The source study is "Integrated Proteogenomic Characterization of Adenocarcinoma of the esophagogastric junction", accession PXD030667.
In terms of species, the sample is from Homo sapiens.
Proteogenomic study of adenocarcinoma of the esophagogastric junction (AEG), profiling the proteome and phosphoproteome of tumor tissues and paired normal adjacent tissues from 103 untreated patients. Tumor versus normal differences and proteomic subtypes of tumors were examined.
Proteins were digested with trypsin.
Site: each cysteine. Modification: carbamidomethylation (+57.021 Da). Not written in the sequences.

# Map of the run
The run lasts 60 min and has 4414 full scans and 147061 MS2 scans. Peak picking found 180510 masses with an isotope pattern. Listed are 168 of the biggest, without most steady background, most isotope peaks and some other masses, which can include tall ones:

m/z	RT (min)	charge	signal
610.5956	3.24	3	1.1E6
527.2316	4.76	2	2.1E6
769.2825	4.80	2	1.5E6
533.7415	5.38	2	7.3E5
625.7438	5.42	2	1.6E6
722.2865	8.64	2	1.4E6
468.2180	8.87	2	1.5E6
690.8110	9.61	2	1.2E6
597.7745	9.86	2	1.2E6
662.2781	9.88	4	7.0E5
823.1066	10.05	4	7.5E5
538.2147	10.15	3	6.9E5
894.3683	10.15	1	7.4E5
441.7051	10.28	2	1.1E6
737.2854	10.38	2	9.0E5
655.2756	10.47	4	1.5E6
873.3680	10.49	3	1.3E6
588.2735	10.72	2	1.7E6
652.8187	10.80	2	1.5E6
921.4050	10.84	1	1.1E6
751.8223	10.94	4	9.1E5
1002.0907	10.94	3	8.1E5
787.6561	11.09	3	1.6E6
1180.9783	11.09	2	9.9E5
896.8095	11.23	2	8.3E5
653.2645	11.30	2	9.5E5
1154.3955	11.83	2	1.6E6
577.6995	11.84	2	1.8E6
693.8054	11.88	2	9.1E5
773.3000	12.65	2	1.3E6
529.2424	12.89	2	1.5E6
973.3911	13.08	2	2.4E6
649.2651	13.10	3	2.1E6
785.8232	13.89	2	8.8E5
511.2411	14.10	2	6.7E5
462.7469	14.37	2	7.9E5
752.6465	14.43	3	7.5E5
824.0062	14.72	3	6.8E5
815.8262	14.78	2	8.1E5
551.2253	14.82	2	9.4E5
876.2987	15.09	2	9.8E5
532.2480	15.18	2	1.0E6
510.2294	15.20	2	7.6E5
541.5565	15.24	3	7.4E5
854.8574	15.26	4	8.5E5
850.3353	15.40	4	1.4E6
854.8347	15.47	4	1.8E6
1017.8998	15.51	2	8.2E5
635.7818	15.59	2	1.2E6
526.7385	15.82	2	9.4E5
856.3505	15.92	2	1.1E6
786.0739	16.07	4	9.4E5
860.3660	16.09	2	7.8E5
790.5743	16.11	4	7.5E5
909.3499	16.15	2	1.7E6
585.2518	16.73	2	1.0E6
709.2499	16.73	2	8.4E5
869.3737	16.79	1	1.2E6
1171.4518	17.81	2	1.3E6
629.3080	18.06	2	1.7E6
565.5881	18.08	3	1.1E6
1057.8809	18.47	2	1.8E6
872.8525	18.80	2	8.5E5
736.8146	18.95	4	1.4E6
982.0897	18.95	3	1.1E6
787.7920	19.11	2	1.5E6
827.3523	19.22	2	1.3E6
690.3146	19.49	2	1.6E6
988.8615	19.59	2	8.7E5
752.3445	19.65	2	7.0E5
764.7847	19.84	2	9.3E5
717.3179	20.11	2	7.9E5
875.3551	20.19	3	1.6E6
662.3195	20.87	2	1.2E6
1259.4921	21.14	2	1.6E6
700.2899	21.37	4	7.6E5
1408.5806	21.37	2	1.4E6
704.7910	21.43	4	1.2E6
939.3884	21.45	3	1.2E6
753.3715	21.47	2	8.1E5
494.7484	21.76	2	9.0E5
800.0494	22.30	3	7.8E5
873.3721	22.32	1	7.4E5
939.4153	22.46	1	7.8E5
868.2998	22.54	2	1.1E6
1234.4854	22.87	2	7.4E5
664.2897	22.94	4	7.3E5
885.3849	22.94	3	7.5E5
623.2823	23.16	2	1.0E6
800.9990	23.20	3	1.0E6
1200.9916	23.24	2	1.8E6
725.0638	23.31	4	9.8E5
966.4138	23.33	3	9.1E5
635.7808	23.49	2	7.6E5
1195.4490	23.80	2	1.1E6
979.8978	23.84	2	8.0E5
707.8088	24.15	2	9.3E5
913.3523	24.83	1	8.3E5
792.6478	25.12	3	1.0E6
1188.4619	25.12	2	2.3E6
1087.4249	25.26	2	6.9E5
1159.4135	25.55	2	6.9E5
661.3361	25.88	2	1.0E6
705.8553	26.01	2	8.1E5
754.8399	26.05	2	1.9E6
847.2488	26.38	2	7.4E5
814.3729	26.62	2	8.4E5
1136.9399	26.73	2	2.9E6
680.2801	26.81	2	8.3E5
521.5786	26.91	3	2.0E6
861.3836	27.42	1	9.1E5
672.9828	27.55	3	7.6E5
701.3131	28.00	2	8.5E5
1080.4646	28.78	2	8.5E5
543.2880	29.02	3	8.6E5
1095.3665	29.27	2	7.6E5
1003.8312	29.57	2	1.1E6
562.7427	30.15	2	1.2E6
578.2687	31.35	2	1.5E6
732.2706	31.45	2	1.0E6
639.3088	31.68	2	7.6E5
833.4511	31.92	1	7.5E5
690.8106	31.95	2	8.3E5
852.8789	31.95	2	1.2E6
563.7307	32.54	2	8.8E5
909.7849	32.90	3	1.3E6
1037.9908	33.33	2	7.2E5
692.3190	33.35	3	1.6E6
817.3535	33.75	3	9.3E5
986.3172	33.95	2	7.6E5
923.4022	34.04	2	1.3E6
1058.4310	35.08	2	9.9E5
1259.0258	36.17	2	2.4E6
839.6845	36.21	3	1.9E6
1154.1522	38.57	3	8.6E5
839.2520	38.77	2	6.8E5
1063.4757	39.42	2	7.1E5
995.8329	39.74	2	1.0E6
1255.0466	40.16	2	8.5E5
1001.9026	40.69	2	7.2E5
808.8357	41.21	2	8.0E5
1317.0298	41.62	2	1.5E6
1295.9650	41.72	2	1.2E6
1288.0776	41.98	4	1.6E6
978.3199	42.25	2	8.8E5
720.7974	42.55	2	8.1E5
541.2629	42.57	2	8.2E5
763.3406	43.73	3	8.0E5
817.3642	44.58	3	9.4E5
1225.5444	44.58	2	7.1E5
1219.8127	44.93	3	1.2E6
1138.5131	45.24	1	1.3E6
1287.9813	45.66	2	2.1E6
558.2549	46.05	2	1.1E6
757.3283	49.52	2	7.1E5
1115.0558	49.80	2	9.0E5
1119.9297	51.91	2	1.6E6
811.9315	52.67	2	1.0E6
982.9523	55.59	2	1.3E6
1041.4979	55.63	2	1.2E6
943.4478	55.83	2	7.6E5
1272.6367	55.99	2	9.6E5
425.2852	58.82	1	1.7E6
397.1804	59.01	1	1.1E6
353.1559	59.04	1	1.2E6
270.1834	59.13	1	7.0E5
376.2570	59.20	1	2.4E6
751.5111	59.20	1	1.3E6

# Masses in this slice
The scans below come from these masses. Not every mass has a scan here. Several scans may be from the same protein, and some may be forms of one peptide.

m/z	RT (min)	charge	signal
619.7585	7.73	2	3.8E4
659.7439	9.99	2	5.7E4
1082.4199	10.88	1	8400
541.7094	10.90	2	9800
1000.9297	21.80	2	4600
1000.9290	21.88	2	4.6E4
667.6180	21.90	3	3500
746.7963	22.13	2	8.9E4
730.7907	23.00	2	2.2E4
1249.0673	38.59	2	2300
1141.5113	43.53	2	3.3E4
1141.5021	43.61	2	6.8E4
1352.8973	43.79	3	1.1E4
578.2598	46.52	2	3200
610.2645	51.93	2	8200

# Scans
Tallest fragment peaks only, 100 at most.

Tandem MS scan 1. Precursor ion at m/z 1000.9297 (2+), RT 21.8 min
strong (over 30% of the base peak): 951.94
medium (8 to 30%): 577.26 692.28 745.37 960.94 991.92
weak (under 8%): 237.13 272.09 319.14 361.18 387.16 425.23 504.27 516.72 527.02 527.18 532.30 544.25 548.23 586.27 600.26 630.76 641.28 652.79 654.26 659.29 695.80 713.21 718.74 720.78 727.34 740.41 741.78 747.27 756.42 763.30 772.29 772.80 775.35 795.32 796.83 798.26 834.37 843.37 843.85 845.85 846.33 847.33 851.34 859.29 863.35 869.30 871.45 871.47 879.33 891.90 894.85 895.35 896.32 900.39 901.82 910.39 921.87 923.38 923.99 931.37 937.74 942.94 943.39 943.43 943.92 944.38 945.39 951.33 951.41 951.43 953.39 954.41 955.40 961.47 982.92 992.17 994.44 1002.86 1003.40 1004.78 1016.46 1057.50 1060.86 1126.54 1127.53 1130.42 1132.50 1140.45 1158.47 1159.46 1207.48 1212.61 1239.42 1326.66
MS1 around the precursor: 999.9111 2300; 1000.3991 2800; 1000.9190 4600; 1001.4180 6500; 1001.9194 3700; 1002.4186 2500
Call: IVSSAGQLDRDS[Phospho]DSEGER
Confidence: 99%
Competing matches: none
Assignments:
951.94 → precursor-H3PO4++
577.26 → y5
991.92 → precursor-H2O++
692.28 → y6
845.85 → y16-H3PO4++
895.35 → y16++ M+1
851.34 → y15++
1130.42 → y9
944.38 → y17++
516.72 → y9-H3PO4++
894.85 → y16++
763.30 → y13-H2O++
361.18 → y3
772.29 → y13++
756.42 → b8
859.29 → y7
871.45 → b9

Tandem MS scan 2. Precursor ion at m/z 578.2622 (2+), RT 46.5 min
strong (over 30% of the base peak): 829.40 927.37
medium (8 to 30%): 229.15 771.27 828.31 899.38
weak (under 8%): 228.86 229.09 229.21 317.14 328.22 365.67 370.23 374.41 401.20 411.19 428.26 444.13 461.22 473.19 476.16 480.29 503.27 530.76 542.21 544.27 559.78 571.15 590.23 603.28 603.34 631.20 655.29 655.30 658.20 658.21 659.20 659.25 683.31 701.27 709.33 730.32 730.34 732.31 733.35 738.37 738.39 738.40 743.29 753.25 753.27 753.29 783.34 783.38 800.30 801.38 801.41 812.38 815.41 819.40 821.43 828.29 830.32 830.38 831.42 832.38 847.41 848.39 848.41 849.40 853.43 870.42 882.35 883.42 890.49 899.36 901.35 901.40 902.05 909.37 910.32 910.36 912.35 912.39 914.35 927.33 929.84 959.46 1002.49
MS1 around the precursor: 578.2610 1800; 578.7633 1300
Call: RCSS[Phospho]SLGVPL
Confidence: 40%
Competing matches: RCS[Phospho]SSLGVPL [35%]; RCSSS[Phospho]LGVPL [20%]
Too few site-determining ions to place the modification firmly.
Assignments, taking the likeliest candidate:
927.37 → b8
829.40 → b8-H3PO4
828.31 → b7
229.15 → y2
899.38 → a8
771.27 → b6
730.34 → b7-H3PO4
365.67 → b7-H3PO4++
473.19 → b4-H3PO4
910.36 → b8-NH3
328.22 → y3
658.20 → b5
909.37 → b8-H2O
317.14 → b2
753.27 → b6-H2O
743.29 → a6

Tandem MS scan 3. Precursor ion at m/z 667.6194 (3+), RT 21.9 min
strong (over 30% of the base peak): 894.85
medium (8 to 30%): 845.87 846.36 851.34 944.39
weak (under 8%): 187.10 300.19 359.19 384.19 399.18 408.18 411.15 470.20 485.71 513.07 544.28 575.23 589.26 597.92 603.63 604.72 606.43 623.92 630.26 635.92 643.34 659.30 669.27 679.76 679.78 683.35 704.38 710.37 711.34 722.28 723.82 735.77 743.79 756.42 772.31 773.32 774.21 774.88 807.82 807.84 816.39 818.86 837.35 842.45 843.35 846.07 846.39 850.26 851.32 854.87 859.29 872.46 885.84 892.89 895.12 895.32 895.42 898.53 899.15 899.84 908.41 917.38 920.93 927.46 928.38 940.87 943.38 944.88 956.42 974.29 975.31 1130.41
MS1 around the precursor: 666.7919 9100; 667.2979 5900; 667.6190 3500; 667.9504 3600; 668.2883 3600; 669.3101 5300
Same neutral mass as scan 1, at another charge and at about the same time. A modification may sit on another residue here, which would move the fragments between the two sites. Shared peaks include that scan's b8, y7, y9, y13++, y15++, y16++ and y17++.
Call: IVSSAGQLDRDSDS[Phospho]EGER
Confidence: 55%
Competing matches: IVSSAGQLDRDS[Phospho]DSEGER [40%]
Too few site-determining ions to place the modification firmly.
Assignments, taking the likeliest candidate:
894.85 → y16++
845.87 → y16-H3PO4++
944.39 → y17++
851.34 → y15++
885.84 → y16-H2O++
807.82 → y14++
772.31 → y13++
756.42 → b8
300.19 → b3
859.29 → y7
679.76 → y11++
643.34 → b7
743.79 → y12++
1130.41 → y9

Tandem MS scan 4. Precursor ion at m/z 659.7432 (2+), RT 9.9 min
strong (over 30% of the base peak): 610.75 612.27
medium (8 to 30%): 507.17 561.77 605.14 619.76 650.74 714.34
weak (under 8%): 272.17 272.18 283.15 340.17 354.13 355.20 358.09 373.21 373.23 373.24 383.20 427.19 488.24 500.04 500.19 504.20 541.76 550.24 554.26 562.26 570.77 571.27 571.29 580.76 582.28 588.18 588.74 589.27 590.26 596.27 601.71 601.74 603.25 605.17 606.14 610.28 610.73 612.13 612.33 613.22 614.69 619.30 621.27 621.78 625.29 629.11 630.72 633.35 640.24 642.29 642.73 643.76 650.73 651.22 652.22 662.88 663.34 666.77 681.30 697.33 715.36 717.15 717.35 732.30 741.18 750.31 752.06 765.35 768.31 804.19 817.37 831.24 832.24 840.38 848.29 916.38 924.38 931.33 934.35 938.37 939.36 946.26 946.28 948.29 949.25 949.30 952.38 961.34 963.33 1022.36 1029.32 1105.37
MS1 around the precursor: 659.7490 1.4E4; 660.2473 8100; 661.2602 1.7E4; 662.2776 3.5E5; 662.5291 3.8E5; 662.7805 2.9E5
Call: RGS[Phospho]GS[Phospho]PEDTPR
Confidence: 99%
Competing matches: none
Assignments:
610.75 → precursor-H3PO4++
714.34 → y6
507.17 → b5-H3PO4
650.74 → precursor-H2O++
605.14 → b5
272.17 → y2
946.26 → b8
283.15 → b3-H3PO4
848.29 → b8-H3PO4
373.21 → y3
938.37 → y8
651.22 → precursor-NH3++
1105.37 → y9
488.24 → y4
504.20 → y9-H3PO4++
340.17 → b4-H3PO4
355.20 → y3-H2O
1029.32 → b9-H2O
832.24 → b7 M+1
697.33 → y6-NH3
831.24 → b7
840.38 → y8-H3PO4

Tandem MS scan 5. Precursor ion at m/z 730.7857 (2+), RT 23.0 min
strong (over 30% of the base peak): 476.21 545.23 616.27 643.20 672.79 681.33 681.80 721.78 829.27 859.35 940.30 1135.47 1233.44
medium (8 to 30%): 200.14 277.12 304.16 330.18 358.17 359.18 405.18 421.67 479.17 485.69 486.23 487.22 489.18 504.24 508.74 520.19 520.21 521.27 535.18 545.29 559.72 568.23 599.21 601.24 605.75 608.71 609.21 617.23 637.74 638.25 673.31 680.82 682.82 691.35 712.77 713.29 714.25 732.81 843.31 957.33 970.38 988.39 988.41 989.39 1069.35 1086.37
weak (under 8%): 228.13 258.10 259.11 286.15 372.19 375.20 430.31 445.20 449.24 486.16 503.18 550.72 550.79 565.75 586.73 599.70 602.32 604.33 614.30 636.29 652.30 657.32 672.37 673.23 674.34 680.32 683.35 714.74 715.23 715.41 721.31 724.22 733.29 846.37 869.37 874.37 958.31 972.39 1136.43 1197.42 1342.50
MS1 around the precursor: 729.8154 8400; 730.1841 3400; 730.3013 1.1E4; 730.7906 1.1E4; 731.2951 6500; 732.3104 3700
Call: QVFEQDAS[Phospho]GDER
Confidence: 99%
Competing matches: none
Assignments:
721.78 → precursor-H2O++
829.27 → y7
643.20 → y5
1233.44 → y10
940.30 → y8-NH3
1135.47 → y10-H3PO4
681.80 → precursor-H3PO4++
545.23 → y5-H3PO4
616.27 → y6-H3PO4
476.21 → y4
859.35 → y8-H3PO4
957.33 → y8
304.16 → y2
487.22 → b4-NH3
1086.37 → y9
277.12 → int. FE
568.23 → y10-H3PO4++
358.17 → b3-NH3
617.23 → y10++
486.23 → b4-H2O
479.17 → y8++
504.24 → b4
520.21 → int. FEQD
609.21 → y10-NH3++ M+1
608.71 → y10-NH3++
535.18 → y9-NH3++
200.14 → a2
988.39 → y9-H3PO4
1069.35 → y9-NH3
714.25 → y6
375.20 → b3
259.11 → int. FE-H2O
228.13 → b2
614.30 → b5-H2O
286.15 → y2-H2O

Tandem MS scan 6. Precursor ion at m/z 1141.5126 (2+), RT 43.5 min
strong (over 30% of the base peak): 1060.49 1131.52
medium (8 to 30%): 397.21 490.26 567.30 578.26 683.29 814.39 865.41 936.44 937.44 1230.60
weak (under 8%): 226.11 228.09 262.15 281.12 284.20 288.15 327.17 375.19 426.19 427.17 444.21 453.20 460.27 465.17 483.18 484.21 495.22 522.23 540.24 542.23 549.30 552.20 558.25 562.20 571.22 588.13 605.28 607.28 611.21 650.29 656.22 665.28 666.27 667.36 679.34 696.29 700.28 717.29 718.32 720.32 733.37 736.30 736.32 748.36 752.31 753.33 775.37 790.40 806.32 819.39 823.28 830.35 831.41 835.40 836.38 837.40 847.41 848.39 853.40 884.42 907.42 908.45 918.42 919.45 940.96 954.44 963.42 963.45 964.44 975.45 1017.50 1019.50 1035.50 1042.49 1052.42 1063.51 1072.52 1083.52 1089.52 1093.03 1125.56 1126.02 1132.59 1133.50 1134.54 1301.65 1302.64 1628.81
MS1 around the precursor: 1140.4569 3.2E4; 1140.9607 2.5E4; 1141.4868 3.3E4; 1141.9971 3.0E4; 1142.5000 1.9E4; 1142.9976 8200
Call: SISSS[Phospho]NPDLAVAPGSVDDEVSR
Confidence: 75%
Competing matches: SISS[Phospho]SNPDLAVAPGSVDDEVSR [10%]; S[Phospho]ISSSNPDLAVAPGSVDDEVSR [10%]
Too few site-determining ions to place the modification firmly.
Assignments, taking the likeliest candidate:
1060.49 → y10
1131.52 → y11
1230.60 → y12
397.21 → int. PDLA
490.26 → y4
720.32 → y6
605.28 → y5
1052.42 → b10
1133.50 → b11-H2O
262.15 → y2
819.39 → y7
656.22 → b6
444.21 → b5-H3PO4
1302.64 → y13 M+1
607.28 → y12-NH3++
963.45 → y9
1042.49 → y10-H2O
1301.65 → y13
558.25 → b6-H3PO4
954.44 → y18++
284.20 → int. LAV
375.19 → b4

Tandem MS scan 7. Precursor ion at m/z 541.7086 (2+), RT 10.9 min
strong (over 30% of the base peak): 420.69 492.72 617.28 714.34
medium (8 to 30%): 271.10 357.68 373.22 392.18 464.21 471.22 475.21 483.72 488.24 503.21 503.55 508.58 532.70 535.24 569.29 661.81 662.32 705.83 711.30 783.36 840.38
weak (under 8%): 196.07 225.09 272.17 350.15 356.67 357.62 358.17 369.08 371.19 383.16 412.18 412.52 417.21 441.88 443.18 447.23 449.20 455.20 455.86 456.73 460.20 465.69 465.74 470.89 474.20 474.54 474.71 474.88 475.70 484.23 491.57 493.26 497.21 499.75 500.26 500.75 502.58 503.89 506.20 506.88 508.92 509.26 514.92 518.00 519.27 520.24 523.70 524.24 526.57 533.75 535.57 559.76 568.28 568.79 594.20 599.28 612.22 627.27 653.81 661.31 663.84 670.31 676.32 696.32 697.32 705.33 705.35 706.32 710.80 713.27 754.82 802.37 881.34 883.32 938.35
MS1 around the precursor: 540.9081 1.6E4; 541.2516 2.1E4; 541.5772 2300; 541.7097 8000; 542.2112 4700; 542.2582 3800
Against scan 4, the neutral mass is about 236.07 Da lighter. The peaks in common include that scan's y2, y3, y4, y6 and y8. Shifted by that mass: that scan's b5 to 369.08 (b4 here).
Call: GSGS[Phospho]PEDTPR
Confidence: 99%
Competing matches: none
Assignments:
714.34 → y6
492.72 → precursor-H3PO4++
420.69 → y8-H3PO4++
617.28 → y5
840.38 → y8-H3PO4
488.24 → y4
392.18 → y7-H3PO4++
532.70 → precursor-H2O++
373.22 → y3
271.10 → b4-H3PO4
471.22 → y4-NH3
783.36 → y7-H3PO4
464.21 → y9-H3PO4++
357.68 → y6++
272.17 → y2
599.28 → y5-H2O
938.35 → y8
697.32 → y6-NH3
696.32 → y6-H2O
881.34 → y7
713.27 → b8-H3PO4
612.22 → b7-H3PO4
369.08 → b4

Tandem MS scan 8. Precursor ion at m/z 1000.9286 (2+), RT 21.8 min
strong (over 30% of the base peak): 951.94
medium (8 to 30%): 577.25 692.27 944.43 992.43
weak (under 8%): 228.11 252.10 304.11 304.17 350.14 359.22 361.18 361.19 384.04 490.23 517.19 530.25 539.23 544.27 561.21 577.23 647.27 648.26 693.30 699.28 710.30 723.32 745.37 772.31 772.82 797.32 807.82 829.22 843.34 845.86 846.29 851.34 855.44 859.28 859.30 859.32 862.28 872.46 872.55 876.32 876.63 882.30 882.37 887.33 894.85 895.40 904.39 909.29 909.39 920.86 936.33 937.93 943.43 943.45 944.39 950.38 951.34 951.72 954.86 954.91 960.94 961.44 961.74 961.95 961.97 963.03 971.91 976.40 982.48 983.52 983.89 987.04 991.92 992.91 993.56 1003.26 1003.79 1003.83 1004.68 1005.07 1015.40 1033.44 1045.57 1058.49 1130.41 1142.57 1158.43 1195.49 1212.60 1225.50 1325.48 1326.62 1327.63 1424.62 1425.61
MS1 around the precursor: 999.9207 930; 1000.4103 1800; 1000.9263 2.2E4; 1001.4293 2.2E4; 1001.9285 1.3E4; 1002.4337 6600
Same precursor as scan 1 and at about the same time. Recurring here: scan 1's y5, y6, y7, y9, y13++, y15++, y16++ and y17++.
Call: IVSSAGQLDRDS[Phospho]DSEGER
Confidence: 99%
Competing matches: none
Assignments:
951.94 → precursor-H3PO4++
577.25 → y5
692.27 → y6
992.43 → precursor-NH3++
991.92 → precursor-H2O++
859.28 → y7
723.32 → y13-H3PO4++
1130.41 → y9
895.40 → y17-H3PO4++
807.82 → y14++
1424.62 → b13
1327.63 → b13-H3PO4 M+1
845.86 → y16-H3PO4++
304.17 → y2
490.23 → y4
1326.62 → b13-H3PO4
876.32 → y8-H3PO4
772.82 → y13++ M+1
361.18 → y3
772.31 → y13++
894.85 → y16++
944.39 → y17++
851.34 → y15++
1142.57 → b11

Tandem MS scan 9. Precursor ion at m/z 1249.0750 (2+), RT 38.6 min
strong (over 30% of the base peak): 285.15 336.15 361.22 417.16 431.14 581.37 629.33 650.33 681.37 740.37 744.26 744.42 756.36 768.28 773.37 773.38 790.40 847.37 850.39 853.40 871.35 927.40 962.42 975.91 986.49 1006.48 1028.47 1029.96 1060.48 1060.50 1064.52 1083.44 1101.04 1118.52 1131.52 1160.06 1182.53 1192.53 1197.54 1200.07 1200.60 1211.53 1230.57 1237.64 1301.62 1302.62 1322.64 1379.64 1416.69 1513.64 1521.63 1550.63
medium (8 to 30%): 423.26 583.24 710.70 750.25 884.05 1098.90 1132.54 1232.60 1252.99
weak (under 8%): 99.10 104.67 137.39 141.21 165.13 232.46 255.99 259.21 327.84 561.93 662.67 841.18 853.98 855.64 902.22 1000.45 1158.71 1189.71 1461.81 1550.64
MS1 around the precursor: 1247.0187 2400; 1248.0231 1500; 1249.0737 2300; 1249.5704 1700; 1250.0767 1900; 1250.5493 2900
Call: S[Phospho]KSISSSNPDLAVAPGSVDDEVSR
Confidence: 50%
Competing matches: SKS[Phospho]ISSSNPDLAVAPGSVDDEVSR [25%]; SKSIS[Phospho]SSNPDLAVAPGSVDDEVSR [5%]
Too few site-determining ions to place the modification firmly.
Assignments, taking the likeliest candidate:
361.22 → y3
1060.48 → y10
1131.52 → y11
285.15 → b3-H3PO4
1200.07 → precursor-H3PO4++
1083.44 → b10
773.37 → b8-H3PO4
756.36 → y15-H2O++
1230.57 → y12
871.35 → b8
1301.62 → y13
583.24 → b5

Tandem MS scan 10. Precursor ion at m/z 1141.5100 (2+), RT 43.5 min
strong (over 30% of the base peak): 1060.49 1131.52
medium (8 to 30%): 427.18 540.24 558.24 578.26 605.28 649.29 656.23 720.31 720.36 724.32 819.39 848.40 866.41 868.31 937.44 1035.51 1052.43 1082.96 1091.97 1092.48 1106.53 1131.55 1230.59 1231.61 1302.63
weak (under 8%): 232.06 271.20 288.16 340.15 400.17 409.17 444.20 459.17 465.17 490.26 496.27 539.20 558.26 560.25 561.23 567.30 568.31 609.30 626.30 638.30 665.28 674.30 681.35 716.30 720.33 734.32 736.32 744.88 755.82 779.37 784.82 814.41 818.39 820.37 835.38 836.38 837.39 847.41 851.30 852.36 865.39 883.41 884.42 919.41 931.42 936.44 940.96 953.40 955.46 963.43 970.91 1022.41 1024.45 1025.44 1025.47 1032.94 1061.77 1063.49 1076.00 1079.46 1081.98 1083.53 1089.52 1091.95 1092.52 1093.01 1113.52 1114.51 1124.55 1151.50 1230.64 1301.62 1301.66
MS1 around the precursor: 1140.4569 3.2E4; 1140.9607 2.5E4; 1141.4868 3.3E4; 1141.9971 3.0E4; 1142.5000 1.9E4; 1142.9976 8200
Call: SISSS[Phospho]NPDLAVAPGSVDDEVSR
Confidence: 35%
Competing matches: S[Phospho]ISSSNPDLAVAPGSVDDEVSR [30%]; SISS[Phospho]SNPDLAVAPGSVDDEVSR [25%]; SIS[Phospho]SSNPDLAVAPGSVDDEVSR [5%]
Too few site-determining ions to place the modification firmly.
Assignments, taking the likeliest candidate:
1060.49 → y10
1131.52 → y11
1230.59 → y12
819.39 → y7
868.31 → b8
605.28 → y5
1052.43 → b10
720.31 → y6
656.23 → b6
490.26 → y4
288.16 → b3
1092.52 → precursor-H3PO4++
883.41 → b9-H3PO4
1301.62 → y13
1113.52 → y11-H2O
444.20 → b5-H3PO4
1151.50 → b11
963.43 → y9
558.26 → b6-H3PO4
1032.94 → y20-NH3++
851.30 → b8-NH3
496.27 → int. PDLAV
1114.51 → y11-NH3
1124.55 → b12-H3PO4

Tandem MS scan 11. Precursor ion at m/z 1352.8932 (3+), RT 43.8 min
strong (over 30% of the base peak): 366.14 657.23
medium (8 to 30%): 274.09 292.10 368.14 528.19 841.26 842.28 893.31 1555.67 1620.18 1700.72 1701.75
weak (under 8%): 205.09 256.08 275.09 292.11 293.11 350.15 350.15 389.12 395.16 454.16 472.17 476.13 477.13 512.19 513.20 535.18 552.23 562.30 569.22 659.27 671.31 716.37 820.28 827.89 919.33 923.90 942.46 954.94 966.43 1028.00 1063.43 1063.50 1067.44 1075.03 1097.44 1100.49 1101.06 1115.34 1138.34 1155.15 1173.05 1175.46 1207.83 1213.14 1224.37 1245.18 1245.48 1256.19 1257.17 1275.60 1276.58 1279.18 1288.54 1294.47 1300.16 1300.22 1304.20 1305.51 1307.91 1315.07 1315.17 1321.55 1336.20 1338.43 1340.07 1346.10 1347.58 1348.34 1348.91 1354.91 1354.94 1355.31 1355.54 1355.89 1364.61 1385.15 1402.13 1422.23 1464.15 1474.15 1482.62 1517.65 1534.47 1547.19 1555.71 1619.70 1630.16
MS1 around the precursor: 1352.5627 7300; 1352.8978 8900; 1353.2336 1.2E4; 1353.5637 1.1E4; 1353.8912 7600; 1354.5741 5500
Call: unidentified

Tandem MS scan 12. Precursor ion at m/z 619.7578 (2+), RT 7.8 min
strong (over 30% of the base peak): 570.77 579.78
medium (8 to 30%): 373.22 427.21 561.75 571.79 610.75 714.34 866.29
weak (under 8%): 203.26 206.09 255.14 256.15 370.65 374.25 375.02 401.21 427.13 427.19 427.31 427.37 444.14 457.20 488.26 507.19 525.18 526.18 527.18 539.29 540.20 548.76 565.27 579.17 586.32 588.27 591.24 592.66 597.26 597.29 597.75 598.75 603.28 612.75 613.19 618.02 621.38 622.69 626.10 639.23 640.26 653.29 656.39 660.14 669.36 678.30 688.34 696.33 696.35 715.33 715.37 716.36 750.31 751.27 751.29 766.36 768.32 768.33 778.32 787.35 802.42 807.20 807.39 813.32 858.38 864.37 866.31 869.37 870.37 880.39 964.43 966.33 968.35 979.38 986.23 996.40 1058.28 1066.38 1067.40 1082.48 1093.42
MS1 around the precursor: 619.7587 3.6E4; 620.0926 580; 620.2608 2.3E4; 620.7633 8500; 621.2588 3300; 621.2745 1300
Compared with scan 4, this peptide measures about 79.97 Da lighter. The peaks in common include scan 4's y3 and y6. Moved by the same mass: scan 4's b5 to 525.18, b7 to 751.27, b8 to 866.31.
Call: RGSGS[Phospho]PEDTPR
Confidence: 85%
Competing matches: RGS[Phospho]GSPEDTPR [5%]
Too few site-determining ions to place the modification firmly.
Assignments, taking the likeliest candidate:
570.77 → precursor-H3PO4++
610.75 → precursor-H2O++
714.34 → y6
373.22 → y3
427.21 → b5-H3PO4
696.33 → y6-H2O
255.14 → y2-NH3
768.33 → b8-H3PO4
866.31 → b8
525.18 → b5
869.37 → b9-H3PO4
751.27 → b7
653.29 → b7-H3PO4

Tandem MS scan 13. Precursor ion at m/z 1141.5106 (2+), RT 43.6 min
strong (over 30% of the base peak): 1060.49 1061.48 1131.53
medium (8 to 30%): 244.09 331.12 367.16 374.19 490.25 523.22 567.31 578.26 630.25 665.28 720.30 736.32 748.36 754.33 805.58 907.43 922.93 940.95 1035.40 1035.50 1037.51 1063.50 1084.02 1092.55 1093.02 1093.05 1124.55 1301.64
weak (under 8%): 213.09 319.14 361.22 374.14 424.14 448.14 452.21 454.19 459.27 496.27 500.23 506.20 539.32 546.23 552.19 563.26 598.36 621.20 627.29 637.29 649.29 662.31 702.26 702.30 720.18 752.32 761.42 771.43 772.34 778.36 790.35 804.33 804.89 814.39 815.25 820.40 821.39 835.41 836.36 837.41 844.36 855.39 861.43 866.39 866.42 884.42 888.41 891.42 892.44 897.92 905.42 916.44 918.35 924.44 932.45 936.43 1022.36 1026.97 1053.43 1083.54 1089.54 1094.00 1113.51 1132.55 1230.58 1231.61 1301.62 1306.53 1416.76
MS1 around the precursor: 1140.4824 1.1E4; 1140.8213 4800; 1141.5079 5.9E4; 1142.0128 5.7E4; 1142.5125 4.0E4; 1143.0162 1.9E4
Call: S[Phospho]ISSSNPDLAVAPGSVDDEVSR
Confidence: 55%
Competing matches: SISSS[Phospho]NPDLAVAPGSVDDEVSR [15%]; SISS[Phospho]SNPDLAVAPGSVDDEVSR [10%]; SIS[Phospho]SSNPDLAVAPGSVDDEVSR [10%]
Too few site-determining ions to place the modification firmly.
Assignments, taking the likeliest candidate:
1060.49 → y10
1131.53 → y11
720.30 → y6
567.31 → int. PDLAVA
1301.64 → y13
490.25 → y4
1035.40 → b10-NH3
1124.55 → b12-H3PO4
496.27 → int. PDLAV
905.42 → y18-H2O++
1230.58 → y12
1113.51 → y11-H2O
804.89 → y16-H2O++
888.41 → y8-H2O
702.30 → y6-H2O
361.22 → y3

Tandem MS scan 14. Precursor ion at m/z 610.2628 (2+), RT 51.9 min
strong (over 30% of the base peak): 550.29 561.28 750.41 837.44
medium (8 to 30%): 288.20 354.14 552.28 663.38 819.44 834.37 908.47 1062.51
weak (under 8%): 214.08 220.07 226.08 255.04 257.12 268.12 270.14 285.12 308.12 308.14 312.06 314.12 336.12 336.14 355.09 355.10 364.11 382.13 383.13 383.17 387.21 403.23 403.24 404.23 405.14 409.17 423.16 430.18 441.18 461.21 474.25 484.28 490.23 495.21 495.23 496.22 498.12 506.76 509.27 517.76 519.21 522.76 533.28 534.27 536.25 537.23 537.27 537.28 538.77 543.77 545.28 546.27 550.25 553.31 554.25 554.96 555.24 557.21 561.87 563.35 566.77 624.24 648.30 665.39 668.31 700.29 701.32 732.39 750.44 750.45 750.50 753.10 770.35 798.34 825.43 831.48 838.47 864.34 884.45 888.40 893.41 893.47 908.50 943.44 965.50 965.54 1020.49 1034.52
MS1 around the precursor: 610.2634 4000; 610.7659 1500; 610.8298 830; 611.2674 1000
Call: SS[Phospho]GASSIFDLR
Confidence: 85%
Competing matches: S[Phospho]SGASSIFDLR [15%]
Too few site-determining ions to place the modification firmly.
Assignments, taking the likeliest candidate:
561.28 → precursor-H3PO4++
750.41 → y6
837.44 → y7
550.29 → y4
663.38 → y5
908.47 → y8
288.20 → y2
834.37 → b9-H3PO4
819.44 → y7-H2O
965.50 → y9
517.76 → y10-H3PO4++
214.08 → b3-H3PO4
285.12 → b4-H3PO4
255.04 → b2
474.25 → y9-H2O++
566.77 → y10++
312.06 → b3
1034.52 → y10-H3PO4
403.23 → y3
533.28 → y4-NH3

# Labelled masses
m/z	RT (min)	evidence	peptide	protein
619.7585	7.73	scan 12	RGSGS[Phospho]PEDTPR (site uncertain)	DOCK6
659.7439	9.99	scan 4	RGS[Phospho]GS[Phospho]PEDTPR	DOCK6
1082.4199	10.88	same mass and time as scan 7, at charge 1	GSGS[Phospho]PEDTPR	DOCK6
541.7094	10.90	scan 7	GSGS[Phospho]PEDTPR	DOCK6
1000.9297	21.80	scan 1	IVSSAGQLDRDS[Phospho]DSEGER	DOCK6
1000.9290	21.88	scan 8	IVSSAGQLDRDS[Phospho]DSEGER	DOCK6
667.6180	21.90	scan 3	IVSSAGQLDRDSDS[Phospho]EGER (site uncertain)	DOCK6
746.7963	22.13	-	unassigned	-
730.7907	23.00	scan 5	QVFEQDAS[Phospho]GDER	DOCK6
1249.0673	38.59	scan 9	S[Phospho]KSISSSNPDLAVAPGSVDDEVSR (site uncertain)	DOCK6
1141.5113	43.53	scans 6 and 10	SISSS[Phospho]NPDLAVAPGSVDDEVSR (site uncertain)	DOCK6
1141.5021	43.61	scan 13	S[Phospho]ISSSNPDLAVAPGSVDDEVSR (site uncertain)	DOCK6
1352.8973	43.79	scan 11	unassigned	-
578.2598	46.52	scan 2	RCSS[Phospho]SLGVPL (site uncertain)	DOCK6
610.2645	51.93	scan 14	SS[Phospho]GASSIFDLR (site uncertain)	DOCK6

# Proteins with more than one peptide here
- Scans 1, 2, 3, 4, 5, 6, 7, 8, 9, 10, 12, 13 and 14: 8 peptides of Dedicator of cytokinesis protein 6 (DOCK6, Q96HP0). These scans cover residues 38-47, 152-163, 174-195, 404-421 and 878-901 of its 2047 residues.